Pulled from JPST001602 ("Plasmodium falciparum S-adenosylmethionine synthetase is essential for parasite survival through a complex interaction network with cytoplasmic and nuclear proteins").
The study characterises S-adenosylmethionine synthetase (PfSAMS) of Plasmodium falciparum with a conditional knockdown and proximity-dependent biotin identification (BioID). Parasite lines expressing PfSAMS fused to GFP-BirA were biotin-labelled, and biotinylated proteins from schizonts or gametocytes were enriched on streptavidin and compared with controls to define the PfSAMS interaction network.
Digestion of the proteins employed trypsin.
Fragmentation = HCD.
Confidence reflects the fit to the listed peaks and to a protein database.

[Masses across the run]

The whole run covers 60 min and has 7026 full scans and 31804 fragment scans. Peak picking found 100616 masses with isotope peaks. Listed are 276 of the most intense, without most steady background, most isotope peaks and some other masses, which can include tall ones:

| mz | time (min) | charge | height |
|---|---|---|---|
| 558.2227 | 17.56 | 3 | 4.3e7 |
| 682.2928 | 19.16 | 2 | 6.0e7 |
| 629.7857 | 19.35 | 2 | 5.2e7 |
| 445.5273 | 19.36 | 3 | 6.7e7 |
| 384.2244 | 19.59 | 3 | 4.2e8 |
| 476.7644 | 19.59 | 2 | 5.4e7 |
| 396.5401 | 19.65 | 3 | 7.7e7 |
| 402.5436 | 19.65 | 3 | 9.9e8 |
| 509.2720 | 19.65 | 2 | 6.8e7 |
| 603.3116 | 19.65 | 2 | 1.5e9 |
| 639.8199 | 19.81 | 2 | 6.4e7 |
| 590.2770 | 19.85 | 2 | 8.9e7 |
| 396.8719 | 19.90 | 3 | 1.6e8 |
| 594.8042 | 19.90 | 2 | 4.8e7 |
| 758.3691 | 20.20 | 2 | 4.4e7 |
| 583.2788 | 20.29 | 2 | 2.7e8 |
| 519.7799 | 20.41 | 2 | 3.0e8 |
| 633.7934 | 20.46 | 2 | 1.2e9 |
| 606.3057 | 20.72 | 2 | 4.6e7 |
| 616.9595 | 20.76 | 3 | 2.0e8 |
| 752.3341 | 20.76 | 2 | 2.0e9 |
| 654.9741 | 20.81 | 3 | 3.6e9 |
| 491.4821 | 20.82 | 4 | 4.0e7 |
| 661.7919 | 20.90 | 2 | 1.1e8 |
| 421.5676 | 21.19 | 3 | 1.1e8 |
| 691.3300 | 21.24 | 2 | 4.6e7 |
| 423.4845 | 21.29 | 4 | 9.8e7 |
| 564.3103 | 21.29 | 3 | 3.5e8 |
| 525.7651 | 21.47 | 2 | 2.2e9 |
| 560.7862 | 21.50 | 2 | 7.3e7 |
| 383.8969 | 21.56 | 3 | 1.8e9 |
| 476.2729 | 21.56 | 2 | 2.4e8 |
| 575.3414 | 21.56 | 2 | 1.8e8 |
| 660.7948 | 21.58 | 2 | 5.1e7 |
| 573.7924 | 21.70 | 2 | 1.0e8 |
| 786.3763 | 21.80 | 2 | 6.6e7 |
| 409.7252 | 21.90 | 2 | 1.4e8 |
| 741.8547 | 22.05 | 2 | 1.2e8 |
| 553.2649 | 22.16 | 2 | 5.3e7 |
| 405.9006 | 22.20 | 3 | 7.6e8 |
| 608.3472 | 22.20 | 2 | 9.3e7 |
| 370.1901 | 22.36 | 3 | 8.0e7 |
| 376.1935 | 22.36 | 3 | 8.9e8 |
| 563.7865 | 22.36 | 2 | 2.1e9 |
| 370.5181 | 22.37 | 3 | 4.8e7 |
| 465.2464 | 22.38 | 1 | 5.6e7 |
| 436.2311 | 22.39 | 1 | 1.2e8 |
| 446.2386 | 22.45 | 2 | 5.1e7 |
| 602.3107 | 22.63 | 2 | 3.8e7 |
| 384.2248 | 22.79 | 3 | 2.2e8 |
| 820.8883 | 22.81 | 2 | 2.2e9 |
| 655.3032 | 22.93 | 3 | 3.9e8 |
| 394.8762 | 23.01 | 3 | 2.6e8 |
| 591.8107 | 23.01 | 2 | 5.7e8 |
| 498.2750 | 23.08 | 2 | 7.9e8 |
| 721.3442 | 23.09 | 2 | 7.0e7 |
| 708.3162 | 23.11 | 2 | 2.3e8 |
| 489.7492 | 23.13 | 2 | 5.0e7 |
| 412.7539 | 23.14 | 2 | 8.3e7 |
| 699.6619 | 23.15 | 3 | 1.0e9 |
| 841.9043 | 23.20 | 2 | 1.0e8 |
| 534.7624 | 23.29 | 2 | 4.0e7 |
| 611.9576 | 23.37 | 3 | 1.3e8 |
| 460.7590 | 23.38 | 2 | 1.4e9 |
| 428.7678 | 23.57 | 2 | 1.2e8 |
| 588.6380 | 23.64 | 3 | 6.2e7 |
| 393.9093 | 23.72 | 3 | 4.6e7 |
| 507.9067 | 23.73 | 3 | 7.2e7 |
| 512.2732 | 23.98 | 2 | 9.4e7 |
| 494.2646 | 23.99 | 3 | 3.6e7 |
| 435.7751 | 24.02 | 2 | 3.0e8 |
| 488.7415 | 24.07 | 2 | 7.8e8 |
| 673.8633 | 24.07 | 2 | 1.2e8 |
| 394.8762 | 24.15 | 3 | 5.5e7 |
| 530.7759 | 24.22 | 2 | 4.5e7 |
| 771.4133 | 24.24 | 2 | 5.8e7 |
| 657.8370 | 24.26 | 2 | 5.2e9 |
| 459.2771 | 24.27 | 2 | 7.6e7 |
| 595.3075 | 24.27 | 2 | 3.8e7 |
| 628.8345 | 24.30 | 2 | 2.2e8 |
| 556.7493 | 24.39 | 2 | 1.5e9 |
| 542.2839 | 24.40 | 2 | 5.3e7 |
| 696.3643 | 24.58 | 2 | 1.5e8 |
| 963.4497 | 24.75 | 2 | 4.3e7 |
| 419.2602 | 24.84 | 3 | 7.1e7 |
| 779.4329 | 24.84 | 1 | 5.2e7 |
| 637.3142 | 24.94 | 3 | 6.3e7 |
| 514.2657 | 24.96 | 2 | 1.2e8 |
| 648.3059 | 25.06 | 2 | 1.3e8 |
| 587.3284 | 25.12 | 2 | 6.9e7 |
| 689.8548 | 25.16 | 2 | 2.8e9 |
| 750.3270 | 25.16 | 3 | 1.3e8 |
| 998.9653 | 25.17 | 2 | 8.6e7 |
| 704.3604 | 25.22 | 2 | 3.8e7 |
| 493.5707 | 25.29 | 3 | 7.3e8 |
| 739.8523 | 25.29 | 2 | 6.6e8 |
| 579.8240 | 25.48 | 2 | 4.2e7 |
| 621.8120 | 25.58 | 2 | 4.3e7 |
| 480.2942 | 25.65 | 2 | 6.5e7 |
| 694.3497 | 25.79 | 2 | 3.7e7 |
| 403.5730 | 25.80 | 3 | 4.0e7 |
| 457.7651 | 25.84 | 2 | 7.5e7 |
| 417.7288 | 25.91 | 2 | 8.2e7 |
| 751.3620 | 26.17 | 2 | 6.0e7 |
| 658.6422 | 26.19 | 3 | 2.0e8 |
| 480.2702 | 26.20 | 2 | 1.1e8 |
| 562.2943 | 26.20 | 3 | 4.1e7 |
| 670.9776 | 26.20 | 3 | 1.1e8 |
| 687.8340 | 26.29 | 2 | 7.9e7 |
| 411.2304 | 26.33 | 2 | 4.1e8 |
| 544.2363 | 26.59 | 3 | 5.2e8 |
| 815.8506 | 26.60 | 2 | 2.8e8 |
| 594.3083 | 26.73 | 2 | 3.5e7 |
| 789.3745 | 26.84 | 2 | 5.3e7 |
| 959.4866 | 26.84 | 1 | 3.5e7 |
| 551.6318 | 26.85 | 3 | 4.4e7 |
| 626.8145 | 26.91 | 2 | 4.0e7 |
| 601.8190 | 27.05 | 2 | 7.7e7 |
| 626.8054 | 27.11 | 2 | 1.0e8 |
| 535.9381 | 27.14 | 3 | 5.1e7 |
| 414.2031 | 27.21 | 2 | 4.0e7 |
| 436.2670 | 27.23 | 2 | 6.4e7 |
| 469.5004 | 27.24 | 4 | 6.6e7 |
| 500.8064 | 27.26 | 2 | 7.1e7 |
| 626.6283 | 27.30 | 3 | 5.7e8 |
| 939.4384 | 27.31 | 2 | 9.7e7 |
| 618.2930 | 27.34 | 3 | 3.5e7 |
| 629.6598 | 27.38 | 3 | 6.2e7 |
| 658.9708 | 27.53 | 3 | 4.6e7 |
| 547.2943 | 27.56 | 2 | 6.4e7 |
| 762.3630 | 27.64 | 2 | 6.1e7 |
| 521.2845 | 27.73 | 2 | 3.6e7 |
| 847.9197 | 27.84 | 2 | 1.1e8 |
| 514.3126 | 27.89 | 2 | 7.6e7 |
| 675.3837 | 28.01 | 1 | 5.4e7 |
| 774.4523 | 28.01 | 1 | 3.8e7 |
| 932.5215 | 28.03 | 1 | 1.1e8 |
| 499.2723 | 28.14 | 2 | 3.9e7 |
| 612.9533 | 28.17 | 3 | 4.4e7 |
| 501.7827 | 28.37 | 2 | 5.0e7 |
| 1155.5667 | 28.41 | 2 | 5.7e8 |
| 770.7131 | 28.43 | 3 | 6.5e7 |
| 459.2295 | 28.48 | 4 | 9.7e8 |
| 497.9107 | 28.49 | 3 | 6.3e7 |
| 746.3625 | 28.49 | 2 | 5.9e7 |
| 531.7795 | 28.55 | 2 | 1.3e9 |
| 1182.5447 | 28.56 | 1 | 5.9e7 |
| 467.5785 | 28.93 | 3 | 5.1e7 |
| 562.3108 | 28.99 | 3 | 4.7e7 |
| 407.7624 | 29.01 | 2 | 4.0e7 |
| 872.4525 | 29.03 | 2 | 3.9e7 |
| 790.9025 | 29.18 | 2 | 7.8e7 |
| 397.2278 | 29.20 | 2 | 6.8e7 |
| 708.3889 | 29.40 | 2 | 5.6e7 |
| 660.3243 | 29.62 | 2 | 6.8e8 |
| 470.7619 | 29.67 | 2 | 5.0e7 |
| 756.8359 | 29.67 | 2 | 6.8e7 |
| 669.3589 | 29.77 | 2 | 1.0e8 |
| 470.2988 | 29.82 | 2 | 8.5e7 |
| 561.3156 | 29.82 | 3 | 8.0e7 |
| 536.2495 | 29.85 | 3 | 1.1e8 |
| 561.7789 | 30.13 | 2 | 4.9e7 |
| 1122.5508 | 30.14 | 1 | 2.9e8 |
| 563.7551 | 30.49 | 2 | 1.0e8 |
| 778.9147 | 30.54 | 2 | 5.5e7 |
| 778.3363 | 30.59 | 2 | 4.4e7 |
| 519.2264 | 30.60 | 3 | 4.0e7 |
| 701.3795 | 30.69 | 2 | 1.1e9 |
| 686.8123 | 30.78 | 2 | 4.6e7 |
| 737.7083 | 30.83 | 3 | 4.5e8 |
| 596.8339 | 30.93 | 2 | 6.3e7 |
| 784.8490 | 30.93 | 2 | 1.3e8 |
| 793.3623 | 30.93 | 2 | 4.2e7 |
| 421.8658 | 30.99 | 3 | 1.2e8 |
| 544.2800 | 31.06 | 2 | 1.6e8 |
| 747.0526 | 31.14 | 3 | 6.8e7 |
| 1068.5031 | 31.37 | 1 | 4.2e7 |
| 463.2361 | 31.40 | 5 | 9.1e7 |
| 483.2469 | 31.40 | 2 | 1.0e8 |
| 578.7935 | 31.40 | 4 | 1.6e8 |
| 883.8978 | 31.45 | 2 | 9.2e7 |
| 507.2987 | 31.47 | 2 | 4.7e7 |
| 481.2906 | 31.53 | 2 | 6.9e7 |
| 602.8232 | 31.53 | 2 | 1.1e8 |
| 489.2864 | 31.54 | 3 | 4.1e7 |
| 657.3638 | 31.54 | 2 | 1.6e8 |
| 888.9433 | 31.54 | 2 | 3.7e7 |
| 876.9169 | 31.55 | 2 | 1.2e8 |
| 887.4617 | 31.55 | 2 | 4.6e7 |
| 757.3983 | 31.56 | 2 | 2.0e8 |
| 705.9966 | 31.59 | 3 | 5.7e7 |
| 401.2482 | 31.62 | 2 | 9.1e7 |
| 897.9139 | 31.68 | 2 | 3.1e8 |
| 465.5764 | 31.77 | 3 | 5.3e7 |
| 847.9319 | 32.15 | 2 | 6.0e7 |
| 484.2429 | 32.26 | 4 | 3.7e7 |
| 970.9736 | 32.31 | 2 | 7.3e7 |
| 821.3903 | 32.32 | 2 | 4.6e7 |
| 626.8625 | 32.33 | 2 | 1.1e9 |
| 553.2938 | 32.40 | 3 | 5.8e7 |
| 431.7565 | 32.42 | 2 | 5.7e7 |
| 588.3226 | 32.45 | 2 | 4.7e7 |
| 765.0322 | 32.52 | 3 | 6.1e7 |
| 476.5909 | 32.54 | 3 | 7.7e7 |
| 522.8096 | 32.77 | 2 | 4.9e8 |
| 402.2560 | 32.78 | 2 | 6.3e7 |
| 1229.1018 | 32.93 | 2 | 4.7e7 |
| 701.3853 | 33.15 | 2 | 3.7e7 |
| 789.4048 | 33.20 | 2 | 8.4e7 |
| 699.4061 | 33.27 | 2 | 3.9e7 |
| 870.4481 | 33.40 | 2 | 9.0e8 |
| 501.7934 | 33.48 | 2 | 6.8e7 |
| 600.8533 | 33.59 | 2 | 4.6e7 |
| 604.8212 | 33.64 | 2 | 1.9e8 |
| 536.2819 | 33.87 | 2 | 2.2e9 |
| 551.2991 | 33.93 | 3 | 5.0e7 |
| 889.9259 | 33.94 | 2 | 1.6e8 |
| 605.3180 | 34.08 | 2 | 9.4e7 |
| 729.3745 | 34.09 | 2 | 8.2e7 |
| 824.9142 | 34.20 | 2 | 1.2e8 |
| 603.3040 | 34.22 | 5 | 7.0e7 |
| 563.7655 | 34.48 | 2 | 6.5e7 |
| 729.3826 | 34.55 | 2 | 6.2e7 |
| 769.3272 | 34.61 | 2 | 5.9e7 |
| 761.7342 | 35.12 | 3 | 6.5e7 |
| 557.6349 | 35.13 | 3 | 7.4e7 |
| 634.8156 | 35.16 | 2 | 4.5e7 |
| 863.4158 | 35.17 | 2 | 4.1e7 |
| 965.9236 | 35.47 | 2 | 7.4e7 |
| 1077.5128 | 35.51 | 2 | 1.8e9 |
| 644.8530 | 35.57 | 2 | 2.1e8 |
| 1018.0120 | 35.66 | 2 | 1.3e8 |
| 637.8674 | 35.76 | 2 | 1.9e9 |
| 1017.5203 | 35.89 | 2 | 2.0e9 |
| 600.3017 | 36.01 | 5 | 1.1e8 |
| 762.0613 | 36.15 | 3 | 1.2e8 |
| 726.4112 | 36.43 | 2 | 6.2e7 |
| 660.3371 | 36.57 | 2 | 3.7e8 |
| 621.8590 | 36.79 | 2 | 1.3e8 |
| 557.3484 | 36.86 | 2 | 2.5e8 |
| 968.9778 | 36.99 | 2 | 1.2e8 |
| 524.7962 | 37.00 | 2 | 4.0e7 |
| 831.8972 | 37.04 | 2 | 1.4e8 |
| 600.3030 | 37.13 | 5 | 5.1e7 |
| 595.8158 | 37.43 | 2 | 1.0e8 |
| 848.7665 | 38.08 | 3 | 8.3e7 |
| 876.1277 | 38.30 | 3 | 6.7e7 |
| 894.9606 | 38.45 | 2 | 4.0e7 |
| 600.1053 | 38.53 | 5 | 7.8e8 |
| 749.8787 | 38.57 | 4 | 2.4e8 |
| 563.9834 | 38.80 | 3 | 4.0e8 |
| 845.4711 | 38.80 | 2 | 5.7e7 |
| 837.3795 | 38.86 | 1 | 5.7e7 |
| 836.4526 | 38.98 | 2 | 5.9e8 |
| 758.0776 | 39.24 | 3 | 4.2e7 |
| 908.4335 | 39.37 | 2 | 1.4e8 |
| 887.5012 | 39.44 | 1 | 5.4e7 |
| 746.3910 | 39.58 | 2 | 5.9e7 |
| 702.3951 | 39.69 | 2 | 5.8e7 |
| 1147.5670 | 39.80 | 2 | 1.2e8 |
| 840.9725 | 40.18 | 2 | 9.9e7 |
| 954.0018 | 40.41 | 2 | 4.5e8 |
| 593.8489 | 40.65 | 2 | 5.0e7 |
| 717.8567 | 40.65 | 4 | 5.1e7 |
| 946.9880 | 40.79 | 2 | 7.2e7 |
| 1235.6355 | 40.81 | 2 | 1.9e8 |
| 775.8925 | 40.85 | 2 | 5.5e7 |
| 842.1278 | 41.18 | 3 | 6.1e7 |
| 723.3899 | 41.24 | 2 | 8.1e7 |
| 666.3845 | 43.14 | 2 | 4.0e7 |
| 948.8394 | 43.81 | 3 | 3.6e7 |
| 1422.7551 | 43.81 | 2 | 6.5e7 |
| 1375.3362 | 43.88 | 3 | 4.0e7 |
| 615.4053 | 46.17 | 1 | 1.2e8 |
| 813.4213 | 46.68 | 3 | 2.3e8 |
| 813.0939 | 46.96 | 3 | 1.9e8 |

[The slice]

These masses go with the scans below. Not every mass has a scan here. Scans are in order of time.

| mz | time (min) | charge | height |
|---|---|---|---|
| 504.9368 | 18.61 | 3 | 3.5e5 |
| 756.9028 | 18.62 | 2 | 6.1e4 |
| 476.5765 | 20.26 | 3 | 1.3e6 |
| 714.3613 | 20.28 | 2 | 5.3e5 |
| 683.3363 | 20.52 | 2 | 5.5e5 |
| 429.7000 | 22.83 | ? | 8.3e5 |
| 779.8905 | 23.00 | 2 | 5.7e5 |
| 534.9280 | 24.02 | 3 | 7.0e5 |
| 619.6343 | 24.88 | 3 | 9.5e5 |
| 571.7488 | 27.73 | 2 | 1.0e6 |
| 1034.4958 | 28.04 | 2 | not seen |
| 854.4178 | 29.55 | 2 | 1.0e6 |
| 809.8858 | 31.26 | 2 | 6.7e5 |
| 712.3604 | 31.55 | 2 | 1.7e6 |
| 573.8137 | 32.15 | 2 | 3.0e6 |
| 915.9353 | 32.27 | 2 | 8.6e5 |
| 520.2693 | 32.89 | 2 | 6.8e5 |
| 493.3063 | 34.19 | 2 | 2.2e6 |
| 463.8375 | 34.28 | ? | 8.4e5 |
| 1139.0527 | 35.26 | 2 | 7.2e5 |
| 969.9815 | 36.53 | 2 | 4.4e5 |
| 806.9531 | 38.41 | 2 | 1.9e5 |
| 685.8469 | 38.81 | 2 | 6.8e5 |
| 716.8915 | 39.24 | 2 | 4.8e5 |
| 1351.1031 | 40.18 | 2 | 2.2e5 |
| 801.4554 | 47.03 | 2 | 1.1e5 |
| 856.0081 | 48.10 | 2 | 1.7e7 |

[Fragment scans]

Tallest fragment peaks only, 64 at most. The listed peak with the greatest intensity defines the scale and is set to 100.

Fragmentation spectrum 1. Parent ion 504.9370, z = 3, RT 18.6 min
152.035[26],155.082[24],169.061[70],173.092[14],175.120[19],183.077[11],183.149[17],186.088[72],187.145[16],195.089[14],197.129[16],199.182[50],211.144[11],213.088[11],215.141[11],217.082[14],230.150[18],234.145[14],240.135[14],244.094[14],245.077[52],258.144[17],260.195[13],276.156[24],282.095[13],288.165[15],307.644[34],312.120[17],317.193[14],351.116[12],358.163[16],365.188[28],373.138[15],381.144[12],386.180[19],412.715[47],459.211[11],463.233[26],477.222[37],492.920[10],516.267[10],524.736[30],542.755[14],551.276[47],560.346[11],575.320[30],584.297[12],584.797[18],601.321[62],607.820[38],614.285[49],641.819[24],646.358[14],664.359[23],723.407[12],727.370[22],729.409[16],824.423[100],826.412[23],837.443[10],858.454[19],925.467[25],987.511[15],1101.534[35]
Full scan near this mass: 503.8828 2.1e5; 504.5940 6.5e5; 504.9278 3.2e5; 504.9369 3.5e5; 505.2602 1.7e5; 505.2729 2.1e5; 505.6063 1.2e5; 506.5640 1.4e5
Labelled peaks: y_2 +EK at 276.16, y_5 +PVE at 601.32, y_6 +K at 729.41, y_7 +E at 858.45, y_8 +E at 987.51, y_9 +N at 1101.53, y_9++ at 551.28, y_10++ +I at 607.82, y_11++ +L at 664.36, b_2 +GQ at 186.09, y_2-H2O at 258.14, y_5-NH3 at 584.30, y_9-NH3++ at 542.76, b_2-NH3 at 169.06, int(VEE) at 358.16, int(NEE) at 373.14
Best hit: GQLINEEKPVEEK - 99%
Probable co-eluting peptide: TKDELTPLHC(+57.02)AAR [z=3] - y_1 at 175.12, b_2 at 230.15, y_3 at 317.19, y_4 at 477.22, y_5 at 614.29, y_6 at 727.37, y_7 at 824.42, y_8 at 925.47

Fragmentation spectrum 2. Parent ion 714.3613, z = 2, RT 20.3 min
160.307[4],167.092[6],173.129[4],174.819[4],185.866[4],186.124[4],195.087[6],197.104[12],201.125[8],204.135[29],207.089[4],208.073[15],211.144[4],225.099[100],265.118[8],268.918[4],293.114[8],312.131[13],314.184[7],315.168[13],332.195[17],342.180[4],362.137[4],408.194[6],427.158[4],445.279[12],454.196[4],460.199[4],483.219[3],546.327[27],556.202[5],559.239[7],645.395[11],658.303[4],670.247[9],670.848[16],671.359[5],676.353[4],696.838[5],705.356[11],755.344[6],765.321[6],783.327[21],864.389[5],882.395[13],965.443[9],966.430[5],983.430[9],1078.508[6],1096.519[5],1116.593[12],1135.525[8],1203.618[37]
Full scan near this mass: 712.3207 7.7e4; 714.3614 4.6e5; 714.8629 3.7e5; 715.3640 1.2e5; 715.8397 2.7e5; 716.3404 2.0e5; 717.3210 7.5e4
Labelled peaks: y_2 +GK at 204.14, y_3 +Q at 332.20, y_4 +L at 445.28, y_5 +T at 546.33, y_6 +V at 645.40, y_10 at 1116.59, y_11 +S at 1203.62, y_12++ +H at 670.85, b_2 +SH at 225.10, b_3 +S at 312.13, b_4 +D at 427.16, b_5 +E at 556.20, b_6 +N at 670.25, b_7 +I at 783.33, b_8 +V at 882.40, b_10 +TL at 1096.52, y_2-H2O at 186.12, y_3-H2O at 314.18, y_3-NH3 at 315.17, b_2-H2O at 207.09, b_7-H2O at 765.32, b_8-H2O at 864.39, b_9-H2O at 965.44, b_9-NH3 at 966.43, b_9-H2O++ at 483.22, b_10-H2O at 1078.51, a_2 at 197.10, p-H2O++ at 705.36, int(VT-CO) at 173.13, int(VT) at 201.13
Best hit: SHSDENIVTLQGK - 99%

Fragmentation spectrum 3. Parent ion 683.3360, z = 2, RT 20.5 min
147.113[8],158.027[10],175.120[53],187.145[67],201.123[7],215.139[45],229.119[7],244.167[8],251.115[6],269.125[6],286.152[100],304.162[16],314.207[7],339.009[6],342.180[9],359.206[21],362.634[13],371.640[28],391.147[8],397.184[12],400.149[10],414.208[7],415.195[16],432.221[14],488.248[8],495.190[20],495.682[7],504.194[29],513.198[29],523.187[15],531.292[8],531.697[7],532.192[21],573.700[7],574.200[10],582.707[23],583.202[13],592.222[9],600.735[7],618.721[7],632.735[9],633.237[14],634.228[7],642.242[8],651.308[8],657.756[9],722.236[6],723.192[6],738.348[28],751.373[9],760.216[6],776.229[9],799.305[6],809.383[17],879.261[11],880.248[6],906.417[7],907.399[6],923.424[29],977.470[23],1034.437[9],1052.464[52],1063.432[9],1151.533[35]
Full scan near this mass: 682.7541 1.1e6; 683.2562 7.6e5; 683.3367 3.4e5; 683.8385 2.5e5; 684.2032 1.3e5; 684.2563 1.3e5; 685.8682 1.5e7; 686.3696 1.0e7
Labelled peaks: y_1 +R at 175.12, y_3 +PS at 359.21, y_4 +E at 488.25, y_5 +Y at 651.31, y_6 +S at 738.35, y_7 +A at 809.38, y_8 +N at 923.42, y_9 +E at 1052.46, y_10 +V at 1151.53, b_2 +TL at 215.14, b_3 +V at 314.21, y_3-NH3 at 342.18, a_2 at 187.15
Best hit: TLVENASYEPSR - 99%

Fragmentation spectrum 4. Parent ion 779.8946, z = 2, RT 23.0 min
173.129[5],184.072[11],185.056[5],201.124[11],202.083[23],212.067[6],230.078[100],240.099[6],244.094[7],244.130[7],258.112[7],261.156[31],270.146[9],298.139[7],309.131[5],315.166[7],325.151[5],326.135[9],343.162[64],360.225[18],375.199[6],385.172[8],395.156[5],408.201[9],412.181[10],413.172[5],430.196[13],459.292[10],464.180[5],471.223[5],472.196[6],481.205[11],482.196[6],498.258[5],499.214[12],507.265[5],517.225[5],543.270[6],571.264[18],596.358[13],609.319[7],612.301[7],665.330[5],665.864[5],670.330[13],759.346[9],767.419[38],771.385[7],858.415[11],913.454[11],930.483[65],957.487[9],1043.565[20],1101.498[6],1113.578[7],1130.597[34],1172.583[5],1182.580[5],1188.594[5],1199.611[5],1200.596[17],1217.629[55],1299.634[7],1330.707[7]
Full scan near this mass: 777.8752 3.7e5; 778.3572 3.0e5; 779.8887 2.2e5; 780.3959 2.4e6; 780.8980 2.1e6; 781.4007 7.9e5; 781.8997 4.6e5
Labelled peaks: y_2 +NK at 261.16, y_3 +N at 375.20, y_10 at 1188.59, b_2 +EQ at 258.11, y_2-NH3 at 244.13, b_2-H2O at 240.10, p-NH3++ at 771.39
Best hit: EQINEEINTLNNK - 90%

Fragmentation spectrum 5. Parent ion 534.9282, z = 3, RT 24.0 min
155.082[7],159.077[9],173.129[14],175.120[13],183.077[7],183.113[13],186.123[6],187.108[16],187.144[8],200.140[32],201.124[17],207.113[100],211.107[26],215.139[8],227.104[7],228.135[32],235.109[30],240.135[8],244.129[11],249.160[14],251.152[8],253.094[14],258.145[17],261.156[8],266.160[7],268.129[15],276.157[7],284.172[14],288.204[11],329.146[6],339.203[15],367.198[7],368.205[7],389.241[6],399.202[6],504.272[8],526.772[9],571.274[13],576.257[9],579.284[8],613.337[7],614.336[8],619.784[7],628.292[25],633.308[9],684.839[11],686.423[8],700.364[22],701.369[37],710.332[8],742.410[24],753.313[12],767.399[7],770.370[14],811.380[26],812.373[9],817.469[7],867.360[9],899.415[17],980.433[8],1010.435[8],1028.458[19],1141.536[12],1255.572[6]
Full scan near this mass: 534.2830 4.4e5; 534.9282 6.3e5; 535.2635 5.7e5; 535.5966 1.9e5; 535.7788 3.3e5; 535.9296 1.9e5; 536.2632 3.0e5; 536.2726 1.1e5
Labelled peaks: y_2 +EK at 276.16, y_3 +I at 389.24, y_4 +D at 504.27, y_5 +E at 633.31, y_6 +H at 770.37, y_7 +E at 899.42, y_8 +E at 1028.46, y_9 +L at 1141.54, y_9++ at 571.27, y_10++ +N at 628.29, y_11++ +I at 684.84, b_2 +AY at 235.11, y_2-H2O at 258.15, y_10-NH3++ at 619.78, a_2 at 207.11
Best hit: AYINLEEHEDIEK - 99%

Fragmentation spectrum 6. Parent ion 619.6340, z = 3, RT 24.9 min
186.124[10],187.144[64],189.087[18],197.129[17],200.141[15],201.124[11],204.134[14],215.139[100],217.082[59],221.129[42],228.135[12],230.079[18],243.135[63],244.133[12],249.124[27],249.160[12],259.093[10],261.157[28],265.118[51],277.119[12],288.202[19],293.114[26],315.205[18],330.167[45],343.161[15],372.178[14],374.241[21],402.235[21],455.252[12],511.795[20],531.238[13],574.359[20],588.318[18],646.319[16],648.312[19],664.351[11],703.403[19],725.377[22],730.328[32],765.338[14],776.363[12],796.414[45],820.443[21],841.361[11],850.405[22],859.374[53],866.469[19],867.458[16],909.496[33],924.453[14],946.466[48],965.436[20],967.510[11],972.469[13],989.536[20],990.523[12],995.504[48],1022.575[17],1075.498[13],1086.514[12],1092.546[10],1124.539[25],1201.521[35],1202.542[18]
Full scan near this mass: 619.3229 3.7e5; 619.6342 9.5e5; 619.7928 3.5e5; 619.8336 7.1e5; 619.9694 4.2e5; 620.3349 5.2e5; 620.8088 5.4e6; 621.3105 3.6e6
Labelled peaks: y_4 at 531.24, y_6 +AQ at 730.33, y_7 +E at 859.37, y_8 +I at 972.47, y_9 +N at 1086.51, y_10 +D at 1201.52, y_13++ +DNV at 765.34, b_2 +IT at 215.14, y_7-H2O at 841.36, b_2-H2O at 197.13, a_2 at 187.14, int(TLD) at 330.17, int(LDN) at 343.16
Best hit: ITLDNVDNIEAQSC(+57.02)HK - 99%

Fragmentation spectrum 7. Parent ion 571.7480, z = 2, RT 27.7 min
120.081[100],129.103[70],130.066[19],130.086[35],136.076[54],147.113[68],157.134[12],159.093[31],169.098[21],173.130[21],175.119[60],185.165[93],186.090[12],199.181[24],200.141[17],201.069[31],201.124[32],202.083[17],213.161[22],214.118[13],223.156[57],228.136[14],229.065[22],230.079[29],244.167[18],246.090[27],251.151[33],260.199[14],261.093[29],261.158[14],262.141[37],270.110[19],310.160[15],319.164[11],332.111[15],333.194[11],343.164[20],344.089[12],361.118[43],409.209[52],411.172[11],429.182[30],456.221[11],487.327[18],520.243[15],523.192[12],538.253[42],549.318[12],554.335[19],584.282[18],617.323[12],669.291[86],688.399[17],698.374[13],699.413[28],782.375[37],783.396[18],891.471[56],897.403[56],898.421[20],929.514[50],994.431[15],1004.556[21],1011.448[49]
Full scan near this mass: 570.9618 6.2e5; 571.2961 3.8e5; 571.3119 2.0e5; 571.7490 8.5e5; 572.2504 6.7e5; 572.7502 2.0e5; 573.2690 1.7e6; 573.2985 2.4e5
Labelled peaks: y_1 +K at 147.11, y_2 +D at 262.14, y_3 +F at 409.21, y_4 +E at 538.25, y_5 +M at 669.29, y_6 +I at 782.38, y_7 +D at 897.40, y_8 +N at 1011.45, b_2 +MN at 246.09, b_3 +D at 361.12, y_1-H2O at 129.10, y_1-NH3 at 130.09, y_4-H2O at 520.24, b_2-NH3 at 229.07, b_3-NH3 at 344.09, int(NDI) at 343.16, imm. F at 120.08
Best hit: MNDIMEFDK - 99%

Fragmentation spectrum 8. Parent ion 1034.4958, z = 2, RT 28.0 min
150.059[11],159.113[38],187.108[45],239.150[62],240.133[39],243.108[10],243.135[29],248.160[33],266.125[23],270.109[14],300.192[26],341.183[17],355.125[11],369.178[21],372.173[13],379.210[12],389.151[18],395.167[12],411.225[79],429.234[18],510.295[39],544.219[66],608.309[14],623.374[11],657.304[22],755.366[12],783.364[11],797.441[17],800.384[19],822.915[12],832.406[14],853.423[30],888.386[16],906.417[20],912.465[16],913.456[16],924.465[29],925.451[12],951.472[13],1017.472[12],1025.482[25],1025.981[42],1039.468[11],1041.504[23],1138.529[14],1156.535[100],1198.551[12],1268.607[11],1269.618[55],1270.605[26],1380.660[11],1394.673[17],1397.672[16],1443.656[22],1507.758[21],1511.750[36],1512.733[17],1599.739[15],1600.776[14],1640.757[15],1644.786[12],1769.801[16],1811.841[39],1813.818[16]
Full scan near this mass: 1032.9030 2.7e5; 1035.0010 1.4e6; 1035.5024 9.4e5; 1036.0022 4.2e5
Labelled peaks: y_1 +M at 150.06, y_4 +HQE at 544.22, y_5 +I at 657.30, y_7 +PV at 853.42, y_8 +A at 924.47, y_12 at 1443.66, y_14 +GV at 1599.74, y_14++ at 800.38, y_16 +PD at 1811.84, y_16++ at 906.42, y_3-H2O at 389.15, b_2-H2O at 239.15, b_2-NH3 at 240.13, b_6-NH3 at 608.31, b_7-NH3 at 755.37, b_11-NH3 at 1198.55, b_13-NH3 at 1394.67, b_14-NH3 at 1507.76, b_15-NH3 at 1644.79, b_15-NH3++ at 822.92, p-H2O++ at 1025.48, p-NH3++ at 1025.98, int(PDG) at 270.11, int(KPD) at 341.18, int(PDGV) at 369.18, int(IHQ) at 379.21, int(HQE) at 395.17
Best hit: QKPDGVFQEDAPVIHQEM - 99%

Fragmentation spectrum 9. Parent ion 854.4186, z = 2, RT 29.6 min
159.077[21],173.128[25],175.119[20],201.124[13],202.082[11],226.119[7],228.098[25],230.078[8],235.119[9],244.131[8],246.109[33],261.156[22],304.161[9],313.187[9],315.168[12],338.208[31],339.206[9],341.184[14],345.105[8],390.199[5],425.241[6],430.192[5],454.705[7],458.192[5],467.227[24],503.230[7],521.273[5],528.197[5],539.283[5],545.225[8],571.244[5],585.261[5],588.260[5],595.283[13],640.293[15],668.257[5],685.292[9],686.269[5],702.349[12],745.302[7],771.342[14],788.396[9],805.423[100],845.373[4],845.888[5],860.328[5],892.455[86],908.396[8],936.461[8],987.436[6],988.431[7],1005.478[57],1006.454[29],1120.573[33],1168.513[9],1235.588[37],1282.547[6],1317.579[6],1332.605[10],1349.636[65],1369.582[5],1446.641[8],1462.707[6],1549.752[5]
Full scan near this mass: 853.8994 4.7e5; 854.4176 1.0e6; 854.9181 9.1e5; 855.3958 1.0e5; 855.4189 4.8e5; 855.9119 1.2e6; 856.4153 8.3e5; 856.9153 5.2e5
Labelled peaks: y_1 +R at 175.12, y_2 +E at 304.16, y_3 +Y at 467.23, y_4 +Q at 595.28, y_6 +PL at 805.42, y_7 +S at 892.46, y_9 +DL at 1120.57, y_10 +D at 1235.59, y_11 +N at 1349.64, y_12 +L at 1462.71, y_13 +S at 1549.75, b_2 +SA at 159.08, b_3 +S at 246.11, b_6 +LND at 588.26, y_6-NH3 at 788.40, y_11-NH3 at 1332.61, b_3-H2O at 228.10, b_4-H2O at 341.18, b_6-NH3 at 571.24, b_7-NH3 at 686.27, int(SL-CO) at 173.13, int(SL) at 201.12, int(ND-CO) at 202.08, int(ND) at 230.08, int(SLN) at 315.17, int(PLQ) at 339.21, int(NDD) at 345.11, int(SLND) at 430.19, int(LNDD) at 458.19
Best hit: SASLNDDLSPLQYER - 99%

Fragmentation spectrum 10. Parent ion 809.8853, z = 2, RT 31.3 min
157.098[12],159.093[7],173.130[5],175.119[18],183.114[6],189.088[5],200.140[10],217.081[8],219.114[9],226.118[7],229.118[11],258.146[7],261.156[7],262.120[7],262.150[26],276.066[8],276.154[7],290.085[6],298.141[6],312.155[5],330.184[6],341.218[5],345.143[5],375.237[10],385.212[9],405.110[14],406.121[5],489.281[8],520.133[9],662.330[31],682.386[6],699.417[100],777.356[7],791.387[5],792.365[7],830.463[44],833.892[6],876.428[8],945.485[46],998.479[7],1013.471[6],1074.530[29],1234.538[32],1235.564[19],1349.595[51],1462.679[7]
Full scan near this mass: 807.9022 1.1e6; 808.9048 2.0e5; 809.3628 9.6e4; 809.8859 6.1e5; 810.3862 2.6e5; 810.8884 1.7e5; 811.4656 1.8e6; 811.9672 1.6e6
Labelled peaks: y_1 +R at 175.12, y_2 +S at 262.15, y_3 +I at 375.24, y_4 +N at 489.28, y_6 +PL at 699.42, y_7 +M at 830.46, y_8 +D at 945.49, y_9 +E at 1074.53, y_10 +C(+57.02) at 1234.54, y_11 +D at 1349.60, y_12 +I at 1462.68, b_2 +GV at 157.10, b_4 +ID at 385.21, y_6-NH3 at 682.39, int(ID) at 229.12, int(DC(+57.02)) at 276.07, int(C(+57.02)E) at 290.09, int(LNI) at 341.22, int(DC(+57.02)E) at 405.11, int(DC(+57.02)ED) at 520.13
Best hit: GVIDC(+57.02)EDMPLNISR - 99%

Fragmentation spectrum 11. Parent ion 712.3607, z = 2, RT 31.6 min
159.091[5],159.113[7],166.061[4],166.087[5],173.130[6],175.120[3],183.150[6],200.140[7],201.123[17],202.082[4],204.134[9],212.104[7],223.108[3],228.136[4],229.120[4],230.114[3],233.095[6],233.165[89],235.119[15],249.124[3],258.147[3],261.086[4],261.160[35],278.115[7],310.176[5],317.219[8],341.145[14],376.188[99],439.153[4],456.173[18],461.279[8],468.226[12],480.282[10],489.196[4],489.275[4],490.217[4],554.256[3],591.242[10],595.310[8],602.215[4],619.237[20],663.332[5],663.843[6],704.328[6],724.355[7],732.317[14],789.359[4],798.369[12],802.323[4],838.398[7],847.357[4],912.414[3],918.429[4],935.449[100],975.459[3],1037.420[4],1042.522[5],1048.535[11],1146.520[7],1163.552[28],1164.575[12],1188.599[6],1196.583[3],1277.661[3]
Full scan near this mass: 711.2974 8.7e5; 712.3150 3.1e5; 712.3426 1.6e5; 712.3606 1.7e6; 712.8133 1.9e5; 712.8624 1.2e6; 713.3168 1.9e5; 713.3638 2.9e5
Labelled peaks: y_2 +GK at 204.13, y_3 +I at 317.22, y_4 +Y at 480.28, y_5 +D at 595.31, y_6 +E at 724.36, y_7 +N at 838.40, y_8 +P at 935.45, y_8++ at 468.23, y_9 +I at 1048.54, y_10 +D at 1163.55, b_2 +FI at 261.16, b_3 +D at 376.19, b_4 +I at 489.28, y_8-NH3 at 918.43, a_2 at 233.17, a_4 at 461.28, int(ID-CO) at 201.12, int(PN) at 212.10, int(ID) at 229.12, int(PNE) at 341.15, int(PNED) at 456.17, int(PNEDY) at 619.24, int(PNEDYI) at 732.32
Best hit: FIDIPNEDYIGK - 99%

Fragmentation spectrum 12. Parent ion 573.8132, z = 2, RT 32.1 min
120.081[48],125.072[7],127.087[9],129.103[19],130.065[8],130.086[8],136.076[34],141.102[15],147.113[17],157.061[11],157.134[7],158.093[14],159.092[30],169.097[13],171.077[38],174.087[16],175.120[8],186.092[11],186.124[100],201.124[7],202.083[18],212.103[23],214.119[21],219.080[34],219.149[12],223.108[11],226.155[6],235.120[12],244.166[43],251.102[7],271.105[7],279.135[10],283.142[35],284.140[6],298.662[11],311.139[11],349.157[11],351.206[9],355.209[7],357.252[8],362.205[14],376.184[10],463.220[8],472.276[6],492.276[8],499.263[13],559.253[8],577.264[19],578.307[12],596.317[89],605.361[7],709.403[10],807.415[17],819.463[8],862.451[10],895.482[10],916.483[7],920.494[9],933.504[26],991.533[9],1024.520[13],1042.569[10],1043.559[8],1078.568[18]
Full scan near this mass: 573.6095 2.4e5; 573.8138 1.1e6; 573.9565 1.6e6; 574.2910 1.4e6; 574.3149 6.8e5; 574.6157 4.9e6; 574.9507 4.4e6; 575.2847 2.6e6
Labelled peaks: y_1 +K at 147.11, y_2 +P at 244.17, y_3 +I at 357.25, y_4 +D at 472.28, y_7 +SFL at 819.46, y_8 +N at 933.50, b_2 +NV at 214.12, y_1-H2O at 129.10, y_1-NH3 at 130.09, y_2-H2O at 226.16, y_8-NH3 at 916.48, b_3-NH3 at 311.14, a_2 at 186.12, int(SFLD) at 463.22, imm. F at 120.08
Best hit: NVNSFLDIPK - 99%
Probable co-eluting peptide: NSSYFVEWIPHNTK [z=3] - b_2 at 202.08, y_3 at 362.21, y_4 at 499.26, y_5 at 596.32, y_6 at 709.40, y_7 at 895.48, y_8 at 1024.52

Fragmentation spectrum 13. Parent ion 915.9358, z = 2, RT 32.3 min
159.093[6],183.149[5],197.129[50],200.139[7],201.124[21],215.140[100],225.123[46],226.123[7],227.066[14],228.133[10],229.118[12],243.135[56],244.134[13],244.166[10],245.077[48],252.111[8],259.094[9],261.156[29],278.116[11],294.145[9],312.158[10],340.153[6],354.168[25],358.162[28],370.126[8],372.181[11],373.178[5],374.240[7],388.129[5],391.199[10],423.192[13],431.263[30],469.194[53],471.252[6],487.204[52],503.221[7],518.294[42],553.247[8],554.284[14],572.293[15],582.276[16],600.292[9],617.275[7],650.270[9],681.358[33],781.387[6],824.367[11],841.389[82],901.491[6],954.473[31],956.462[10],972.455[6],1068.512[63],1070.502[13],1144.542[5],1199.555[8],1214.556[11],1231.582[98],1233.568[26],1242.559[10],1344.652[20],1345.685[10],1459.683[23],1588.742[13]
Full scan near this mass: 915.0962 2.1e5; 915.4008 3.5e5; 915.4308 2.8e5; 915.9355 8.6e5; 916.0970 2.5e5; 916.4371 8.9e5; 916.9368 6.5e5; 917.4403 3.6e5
Labelled peaks: y_2 +NK at 261.16, y_3 +L at 374.24, y_4 +G at 431.26, y_5 +S at 518.29, y_6 +Y at 681.36, y_7 +C(+57.02) at 841.39, y_8 +I at 954.47, y_9 +N at 1068.51, y_10 +Y at 1231.58, y_12 +DI at 1459.68, y_13 +E at 1588.74, b_2 +EL at 243.14, b_3 +E at 372.18, b_4 +D at 487.20, b_5 +I at 600.29, y_7-NH3 at 824.37, y_10-NH3 at 1214.56, b_2-H2O at 225.12, b_3-H2O at 354.17, b_4-H2O at 469.19, b_5-H2O at 582.28, a_2 at 215.14, a_5 at 572.29, int(NI-CO) at 200.14, int(DI-CO) at 201.12, int(ED-H2O) at 227.07, int(NI) at 228.13, int(DI) at 229.12, int(ED) at 245.08, int(YN) at 278.12, int(LED-H2O) at 340.15, int(LED) at 358.16, int(IYN) at 391.20
Best hit: ELEDIYNIC(+57.02)YSGLNK - 99%

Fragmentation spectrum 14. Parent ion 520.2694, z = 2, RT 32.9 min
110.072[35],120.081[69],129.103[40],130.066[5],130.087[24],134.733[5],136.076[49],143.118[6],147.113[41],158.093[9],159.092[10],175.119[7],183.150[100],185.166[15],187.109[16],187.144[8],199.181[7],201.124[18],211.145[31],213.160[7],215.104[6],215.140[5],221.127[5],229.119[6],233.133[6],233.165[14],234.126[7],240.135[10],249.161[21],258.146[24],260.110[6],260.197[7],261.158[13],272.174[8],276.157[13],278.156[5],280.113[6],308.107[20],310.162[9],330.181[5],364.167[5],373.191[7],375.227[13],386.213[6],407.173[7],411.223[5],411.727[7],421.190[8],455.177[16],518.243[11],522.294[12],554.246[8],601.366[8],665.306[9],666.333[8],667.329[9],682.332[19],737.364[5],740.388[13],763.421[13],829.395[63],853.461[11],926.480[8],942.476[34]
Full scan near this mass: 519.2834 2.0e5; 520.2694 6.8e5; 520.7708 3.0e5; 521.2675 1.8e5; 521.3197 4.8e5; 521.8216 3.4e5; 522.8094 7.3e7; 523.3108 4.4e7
Labelled peaks: y_1 +K at 147.11, y_2 +E at 276.16, y_3 +V at 375.23, y_4 +F at 522.29, y_5 +C(+57.02) at 682.33, y_6 +F at 829.40, y_7 +L at 942.48, b_2 +PL at 211.15, b_4 +FC(+57.02) at 518.24, b_5 +F at 665.31, y_1-H2O at 129.10, y_1-NH3 at 130.09, y_2-H2O at 258.15, a_2 at 183.15, int(VE-CO) at 201.12, int(VE) at 229.12, int(LF-CO) at 233.17, int(LF) at 261.16, int(FC(+57.02)-CO) at 280.11, int(FC(+57.02)) at 308.11, int(C(+57.02)FV) at 407.17, int(LFC(+57.02)) at 421.19, int(FC(+57.02)F) at 455.18, int(FC(+57.02)FV) at 554.25, imm. F at 120.08
Best hit: PLFC(+57.02)FVEK - 99%

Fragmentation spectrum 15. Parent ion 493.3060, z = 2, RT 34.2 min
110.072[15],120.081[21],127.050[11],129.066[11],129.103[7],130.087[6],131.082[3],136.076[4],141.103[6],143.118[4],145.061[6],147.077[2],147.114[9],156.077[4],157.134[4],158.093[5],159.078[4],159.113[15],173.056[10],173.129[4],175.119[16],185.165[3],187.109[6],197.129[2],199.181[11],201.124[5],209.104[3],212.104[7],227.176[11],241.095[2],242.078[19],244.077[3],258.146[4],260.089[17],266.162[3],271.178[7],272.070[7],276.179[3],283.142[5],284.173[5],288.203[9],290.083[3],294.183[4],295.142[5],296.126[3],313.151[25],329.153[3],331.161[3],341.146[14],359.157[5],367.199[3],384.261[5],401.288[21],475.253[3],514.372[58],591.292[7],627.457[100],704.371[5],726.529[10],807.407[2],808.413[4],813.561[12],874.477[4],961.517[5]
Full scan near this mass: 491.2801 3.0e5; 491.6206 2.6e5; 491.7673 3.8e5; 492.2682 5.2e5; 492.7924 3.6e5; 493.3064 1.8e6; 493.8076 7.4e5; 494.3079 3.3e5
Labelled peaks: y_1 +R at 175.12, y_2 +L at 288.20, y_3 +I at 401.29, y_4 +L at 514.37, y_5 +I at 627.46, y_6 +V at 726.53, y_7 +S at 813.56, b_2 +GD at 173.06, b_3 +S at 260.09, b_4 +V at 359.16, y_1-NH3 at 158.09, y_2-NH3 at 271.18, y_3-NH3 at 384.26, b_3-H2O at 242.08, b_4-H2O at 341.15, a_2 at 145.06, a_4 at 331.16, int(SV-CO) at 159.11, int(SV) at 187.11, int(IL-CO) at 199.18, int(IL) at 227.18
Best hit: GDSVILILR - 99%

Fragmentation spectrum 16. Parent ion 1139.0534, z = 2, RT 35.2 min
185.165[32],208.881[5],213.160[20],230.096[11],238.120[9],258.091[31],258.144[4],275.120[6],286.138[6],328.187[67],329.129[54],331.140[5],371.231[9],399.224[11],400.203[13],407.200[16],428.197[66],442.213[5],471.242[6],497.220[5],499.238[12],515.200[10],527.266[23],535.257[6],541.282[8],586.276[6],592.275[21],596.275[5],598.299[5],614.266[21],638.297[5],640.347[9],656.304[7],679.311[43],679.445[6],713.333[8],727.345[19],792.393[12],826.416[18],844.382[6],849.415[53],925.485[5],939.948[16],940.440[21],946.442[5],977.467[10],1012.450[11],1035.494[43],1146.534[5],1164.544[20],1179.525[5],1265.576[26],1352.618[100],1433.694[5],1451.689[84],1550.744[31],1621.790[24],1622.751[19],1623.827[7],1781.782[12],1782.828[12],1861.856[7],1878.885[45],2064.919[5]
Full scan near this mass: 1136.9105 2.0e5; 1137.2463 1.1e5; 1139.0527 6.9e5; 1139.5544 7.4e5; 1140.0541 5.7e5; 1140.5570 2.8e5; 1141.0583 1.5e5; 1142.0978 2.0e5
Labelled peaks: y_3 +MEK at 407.20, y_4 +Q at 535.26, y_5 +G at 592.28, y_6 +S at 679.31, y_7 +L at 792.39, y_8 +G at 849.42, y_9 +W at 1035.49, y_10 +E at 1164.54, y_11 +T at 1265.58, y_12 +S at 1352.62, y_13 +V at 1451.69, y_14 +V at 1550.74, y_15 +A at 1621.79, y_17 +PC(+57.02) at 1878.89, y_17++ at 939.95, y_19 +DA at 2064.92, b_2 +LV at 213.16, b_3 +D at 328.19, b_4 +A at 399.22, b_6 +PC(+57.02) at 656.30, b_7 +A at 727.35, b_8 +V at 826.42, b_9 +V at 925.49, y_2-H2O at 258.14, y_10-H2O at 1146.53, y_13-H2O at 1433.69, y_17-NH3 at 1861.86, b_6-H2O at 638.30, a_2 at 185.17, a_4 at 371.23, int(PC(+57.02)-CO) at 230.10, int(PC(+57.02)) at 258.09, int(VDA) at 286.14, int(APC(+57.02)) at 329.13, int(PC(+57.02)AV) at 428.20, int(PC(+57.02)AVV) at 527.27
Best hit: LVDAPC(+57.02)AVVSTEWGLSGQMEK - 99%

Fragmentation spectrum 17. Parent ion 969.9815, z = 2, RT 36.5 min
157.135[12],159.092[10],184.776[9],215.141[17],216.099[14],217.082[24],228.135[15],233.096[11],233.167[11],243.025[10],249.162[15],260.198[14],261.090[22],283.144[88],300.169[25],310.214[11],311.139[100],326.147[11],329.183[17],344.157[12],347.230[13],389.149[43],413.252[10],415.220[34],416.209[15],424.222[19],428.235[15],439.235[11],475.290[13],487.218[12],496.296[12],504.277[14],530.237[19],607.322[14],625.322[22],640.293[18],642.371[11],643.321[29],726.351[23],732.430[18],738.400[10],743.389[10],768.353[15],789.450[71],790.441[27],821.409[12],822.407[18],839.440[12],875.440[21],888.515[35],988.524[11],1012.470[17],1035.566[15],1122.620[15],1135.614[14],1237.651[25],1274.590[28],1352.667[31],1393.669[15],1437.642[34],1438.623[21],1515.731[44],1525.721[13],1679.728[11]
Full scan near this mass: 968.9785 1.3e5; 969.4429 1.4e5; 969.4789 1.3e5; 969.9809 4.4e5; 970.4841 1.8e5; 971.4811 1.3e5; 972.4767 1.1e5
Labelled peaks: y_2 +LK at 260.20, y_3 +S at 347.23, y_4 +Q at 475.29, y_7 +GTV at 732.43, y_8 +G at 789.45, y_9 +V at 888.52, y_10 +F at 1035.57, y_11 +S at 1122.62, y_12 +D at 1237.65, y_13 +D at 1352.67, y_14 +Y at 1515.73, b_2 +YF at 311.14, b_3 +I at 424.22, a_2 at 283.14, int(GGT) at 216.10, int(TVQ) at 329.18
Best hit: YFIYDDSFVGGTVQSLK - 99%

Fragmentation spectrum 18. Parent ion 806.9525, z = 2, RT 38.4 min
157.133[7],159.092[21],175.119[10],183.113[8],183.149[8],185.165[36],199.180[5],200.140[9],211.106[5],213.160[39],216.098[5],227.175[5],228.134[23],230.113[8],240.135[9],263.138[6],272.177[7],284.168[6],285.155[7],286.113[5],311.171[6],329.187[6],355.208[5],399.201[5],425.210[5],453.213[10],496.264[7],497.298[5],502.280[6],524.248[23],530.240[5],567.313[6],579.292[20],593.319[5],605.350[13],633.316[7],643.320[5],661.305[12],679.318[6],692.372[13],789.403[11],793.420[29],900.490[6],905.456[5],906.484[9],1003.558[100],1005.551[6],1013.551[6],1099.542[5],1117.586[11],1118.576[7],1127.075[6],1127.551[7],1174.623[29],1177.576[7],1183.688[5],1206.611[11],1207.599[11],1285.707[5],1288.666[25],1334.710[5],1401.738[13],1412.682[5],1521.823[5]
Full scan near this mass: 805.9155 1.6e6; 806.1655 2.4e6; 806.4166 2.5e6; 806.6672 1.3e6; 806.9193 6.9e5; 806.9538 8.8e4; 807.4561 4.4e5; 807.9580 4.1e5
Labelled peaks: y_5 at 567.31, y_8 +YGL at 900.49, y_9 +I at 1013.55, y_11 +GI at 1183.69, b_4 at 329.19, b_3-H2O at 240.14, b_4-H2O at 311.17, b_14-H2O at 1285.71
Best hit: VSAATGIIYGLSLGYK - 65%

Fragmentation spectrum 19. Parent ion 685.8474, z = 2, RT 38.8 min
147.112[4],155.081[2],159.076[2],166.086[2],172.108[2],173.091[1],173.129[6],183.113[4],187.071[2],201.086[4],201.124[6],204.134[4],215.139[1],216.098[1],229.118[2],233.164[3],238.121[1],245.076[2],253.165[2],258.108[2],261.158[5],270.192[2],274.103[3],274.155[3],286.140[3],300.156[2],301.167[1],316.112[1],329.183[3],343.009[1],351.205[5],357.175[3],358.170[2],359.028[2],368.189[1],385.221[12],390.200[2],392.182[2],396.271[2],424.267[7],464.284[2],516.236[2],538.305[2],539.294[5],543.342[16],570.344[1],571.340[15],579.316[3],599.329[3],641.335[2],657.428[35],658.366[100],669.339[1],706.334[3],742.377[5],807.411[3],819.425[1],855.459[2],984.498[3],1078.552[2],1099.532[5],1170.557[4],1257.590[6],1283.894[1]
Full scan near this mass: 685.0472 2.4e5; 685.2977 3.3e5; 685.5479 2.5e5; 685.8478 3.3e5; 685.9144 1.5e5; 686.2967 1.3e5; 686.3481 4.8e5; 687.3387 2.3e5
Labelled peaks: y_1 +K at 147.11, y_2 +G at 204.13, y_3 +F at 351.21, y_4 +I at 464.28, y_5 +D at 579.32, y_6 +Y at 742.38, y_7 +L at 855.46, y_8 +E at 984.50, y_9 +D at 1099.53, y_10 +A at 1170.56, y_11 +S at 1257.59, b_2 +IS at 201.12, b_5 +ADE at 516.24, b_2-H2O at 183.11, a_2 at 173.13
Best hit: ISADELYDIFGK - 99%

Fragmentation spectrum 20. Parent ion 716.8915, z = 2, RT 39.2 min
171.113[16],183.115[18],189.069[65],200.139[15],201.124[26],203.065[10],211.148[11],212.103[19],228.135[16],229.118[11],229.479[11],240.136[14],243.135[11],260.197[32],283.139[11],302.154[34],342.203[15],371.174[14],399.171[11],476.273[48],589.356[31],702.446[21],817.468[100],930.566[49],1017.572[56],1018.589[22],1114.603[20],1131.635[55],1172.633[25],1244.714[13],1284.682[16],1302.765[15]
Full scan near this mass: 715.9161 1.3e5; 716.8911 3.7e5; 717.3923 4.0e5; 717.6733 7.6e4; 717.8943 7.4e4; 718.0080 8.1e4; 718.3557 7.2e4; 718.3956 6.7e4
Labelled peaks: y_2 +IK at 260.20, y_4 +SE at 476.27, y_5 +I at 589.36, y_6 +I at 702.45, y_7 +D at 817.47, y_10 +NSI at 1131.64, y_11 +L at 1244.71, b_2 +MG at 189.07, b_3 +L at 302.15, y_10-NH3 at 1114.60, b_4-NH3 at 399.17, int(GL) at 171.11, int(SI-H2O) at 183.12, int(LN-CO) at 200.14, int(SI) at 201.12, int(LN) at 228.14, int(ID) at 229.12, int(EI) at 243.14, int(IDI) at 342.20
Best hit: MGLNSIDIISEIK - 99%

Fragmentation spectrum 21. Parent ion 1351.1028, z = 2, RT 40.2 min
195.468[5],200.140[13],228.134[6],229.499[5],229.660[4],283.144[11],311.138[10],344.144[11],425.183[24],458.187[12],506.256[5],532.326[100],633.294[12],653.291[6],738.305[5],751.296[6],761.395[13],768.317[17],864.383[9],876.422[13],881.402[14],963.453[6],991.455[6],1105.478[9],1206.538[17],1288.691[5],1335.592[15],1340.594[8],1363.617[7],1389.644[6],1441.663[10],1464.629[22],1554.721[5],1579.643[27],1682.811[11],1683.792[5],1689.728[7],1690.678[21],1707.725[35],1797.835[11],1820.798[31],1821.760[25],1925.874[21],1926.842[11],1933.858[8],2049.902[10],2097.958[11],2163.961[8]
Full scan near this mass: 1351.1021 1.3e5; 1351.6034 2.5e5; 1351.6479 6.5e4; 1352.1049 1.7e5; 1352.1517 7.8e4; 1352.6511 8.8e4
Labelled peaks: y_4 at 532.33, y_6 +ND at 761.40, y_7 +D at 876.42, y_8 +D at 991.46, y_9 +N at 1105.48, y_10 +T at 1206.54, y_11 +E at 1335.59, y_12 +E at 1464.63, y_13 +D at 1579.64, y_14 +Q at 1707.73, y_15 +I at 1820.80, y_16 +I at 1933.86, y_18 +DD at 2163.96, b_2 +FY at 311.14, b_3 +N at 425.18, b_5 +LD at 653.29, b_6 +D at 768.32, b_7 +I at 881.40, y_14-H2O at 1689.73, y_14-NH3 at 1690.68, b_6-NH3 at 751.30, b_7-NH3 at 864.38, a_2 at 283.14, int(NL-CO) at 200.14, int(NL) at 228.13, int(LDD) at 344.14, int(NLDD) at 458.19
Best hit: FYNLDDIIQDEETNDDNDPFIR - 99%

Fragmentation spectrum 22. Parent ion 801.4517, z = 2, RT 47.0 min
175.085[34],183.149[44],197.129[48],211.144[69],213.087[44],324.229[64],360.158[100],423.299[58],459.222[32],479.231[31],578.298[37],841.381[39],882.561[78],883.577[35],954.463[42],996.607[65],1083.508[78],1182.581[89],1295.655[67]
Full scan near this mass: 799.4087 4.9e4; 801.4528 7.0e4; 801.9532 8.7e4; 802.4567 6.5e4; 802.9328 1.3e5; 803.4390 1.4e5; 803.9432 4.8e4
Labelled peaks: y_8 at 882.56, y_9 +N at 996.61, b_3 +FPD at 360.16, int(PDFV) at 459.22
Best hit: FPDFVNPLAIDLIK - 60%

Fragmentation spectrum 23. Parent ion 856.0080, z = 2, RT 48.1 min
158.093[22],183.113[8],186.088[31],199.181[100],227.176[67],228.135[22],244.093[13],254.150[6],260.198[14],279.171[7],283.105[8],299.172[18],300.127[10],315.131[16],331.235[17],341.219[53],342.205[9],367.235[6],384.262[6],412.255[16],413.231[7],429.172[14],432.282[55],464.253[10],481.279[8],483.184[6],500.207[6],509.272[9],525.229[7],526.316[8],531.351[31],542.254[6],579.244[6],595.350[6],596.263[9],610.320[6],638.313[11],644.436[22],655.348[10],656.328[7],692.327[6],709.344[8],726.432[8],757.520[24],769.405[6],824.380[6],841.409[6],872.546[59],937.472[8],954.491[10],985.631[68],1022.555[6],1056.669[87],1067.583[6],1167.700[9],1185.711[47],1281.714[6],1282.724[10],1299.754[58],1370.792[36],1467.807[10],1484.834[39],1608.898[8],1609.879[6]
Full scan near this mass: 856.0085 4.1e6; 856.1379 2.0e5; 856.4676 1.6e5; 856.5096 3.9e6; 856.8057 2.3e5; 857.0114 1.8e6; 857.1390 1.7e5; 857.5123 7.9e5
Labelled peaks: y_2 +IK at 260.20, y_3 +A at 331.24, y_4 +T at 432.28, y_5 +V at 531.35, y_6 +L at 644.44, y_7 +L at 757.52, y_8 +D at 872.55, y_9 +L at 985.63, y_10 +A at 1056.67, y_11 +E at 1185.71, y_12 +N at 1299.75, y_13 +A at 1370.79, y_14 +N at 1484.83, b_2 +IL at 227.18, b_3 +N at 341.22, b_4 +A at 412.26, b_6 +NE at 655.35, b_9 +ALD at 954.49, b_10 +L at 1067.58, y_11-H2O at 1167.70, y_12-NH3 at 1282.72, y_14-NH3 at 1467.81, b_5-NH3 at 509.27, b_6-NH3 at 638.31, b_9-NH3 at 937.47, a_2 at 199.18, a_4 at 384.26, int(NA-CO) at 158.09, int(NA) at 186.09, int(LN) at 228.14, int(NE) at 244.09, int(LNA) at 299.17, int(ANE) at 315.13, int(LDL) at 342.21, int(NANE) at 429.17
Best hit: ILNANEALDLLVTAIK - 99%

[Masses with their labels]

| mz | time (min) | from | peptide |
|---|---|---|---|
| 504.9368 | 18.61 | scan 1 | GQLINEEKPVEEK |
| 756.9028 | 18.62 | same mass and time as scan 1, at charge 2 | GQLINEEKPVEEK |
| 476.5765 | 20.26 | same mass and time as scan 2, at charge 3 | SHSDENIVTLQGK |
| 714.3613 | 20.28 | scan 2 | SHSDENIVTLQGK |
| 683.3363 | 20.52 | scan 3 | TLVENASYEPSR |
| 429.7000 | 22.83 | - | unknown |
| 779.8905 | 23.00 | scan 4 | EQINEEINTLNNK |
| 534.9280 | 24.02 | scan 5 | AYINLEEHEDIEK |
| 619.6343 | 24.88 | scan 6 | ITLDNVDNIEAQSC(+57.02)HK |
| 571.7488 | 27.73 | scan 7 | MNDIMEFDK |
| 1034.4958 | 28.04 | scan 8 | QKPDGVFQEDAPVIHQEM |
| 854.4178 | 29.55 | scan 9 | SASLNDDLSPLQYER |
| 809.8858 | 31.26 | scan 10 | GVIDC(+57.02)EDMPLNISR |
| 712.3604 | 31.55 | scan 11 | FIDIPNEDYIGK |
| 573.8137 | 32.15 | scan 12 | NVNSFLDIPK |
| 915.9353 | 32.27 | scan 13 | ELEDIYNIC(+57.02)YSGLNK |
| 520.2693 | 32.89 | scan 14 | PLFC(+57.02)FVEK |
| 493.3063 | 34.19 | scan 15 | GDSVILILR |
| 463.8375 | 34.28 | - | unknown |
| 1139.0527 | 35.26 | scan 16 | LVDAPC(+57.02)AVVSTEWGLSGQMEK |
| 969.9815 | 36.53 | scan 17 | YFIYDDSFVGGTVQSLK |
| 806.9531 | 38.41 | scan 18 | VSAATGIIYGLSLGYK (uncertain) |
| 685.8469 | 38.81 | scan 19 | ISADELYDIFGK |
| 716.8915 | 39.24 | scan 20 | MGLNSIDIISEIK |
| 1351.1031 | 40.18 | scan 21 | FYNLDDIIQDEETNDDNDPFIR |
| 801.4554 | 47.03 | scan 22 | FPDFVNPLAIDLIK (uncertain) |
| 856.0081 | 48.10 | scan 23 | ILNANEALDLLVTAIK |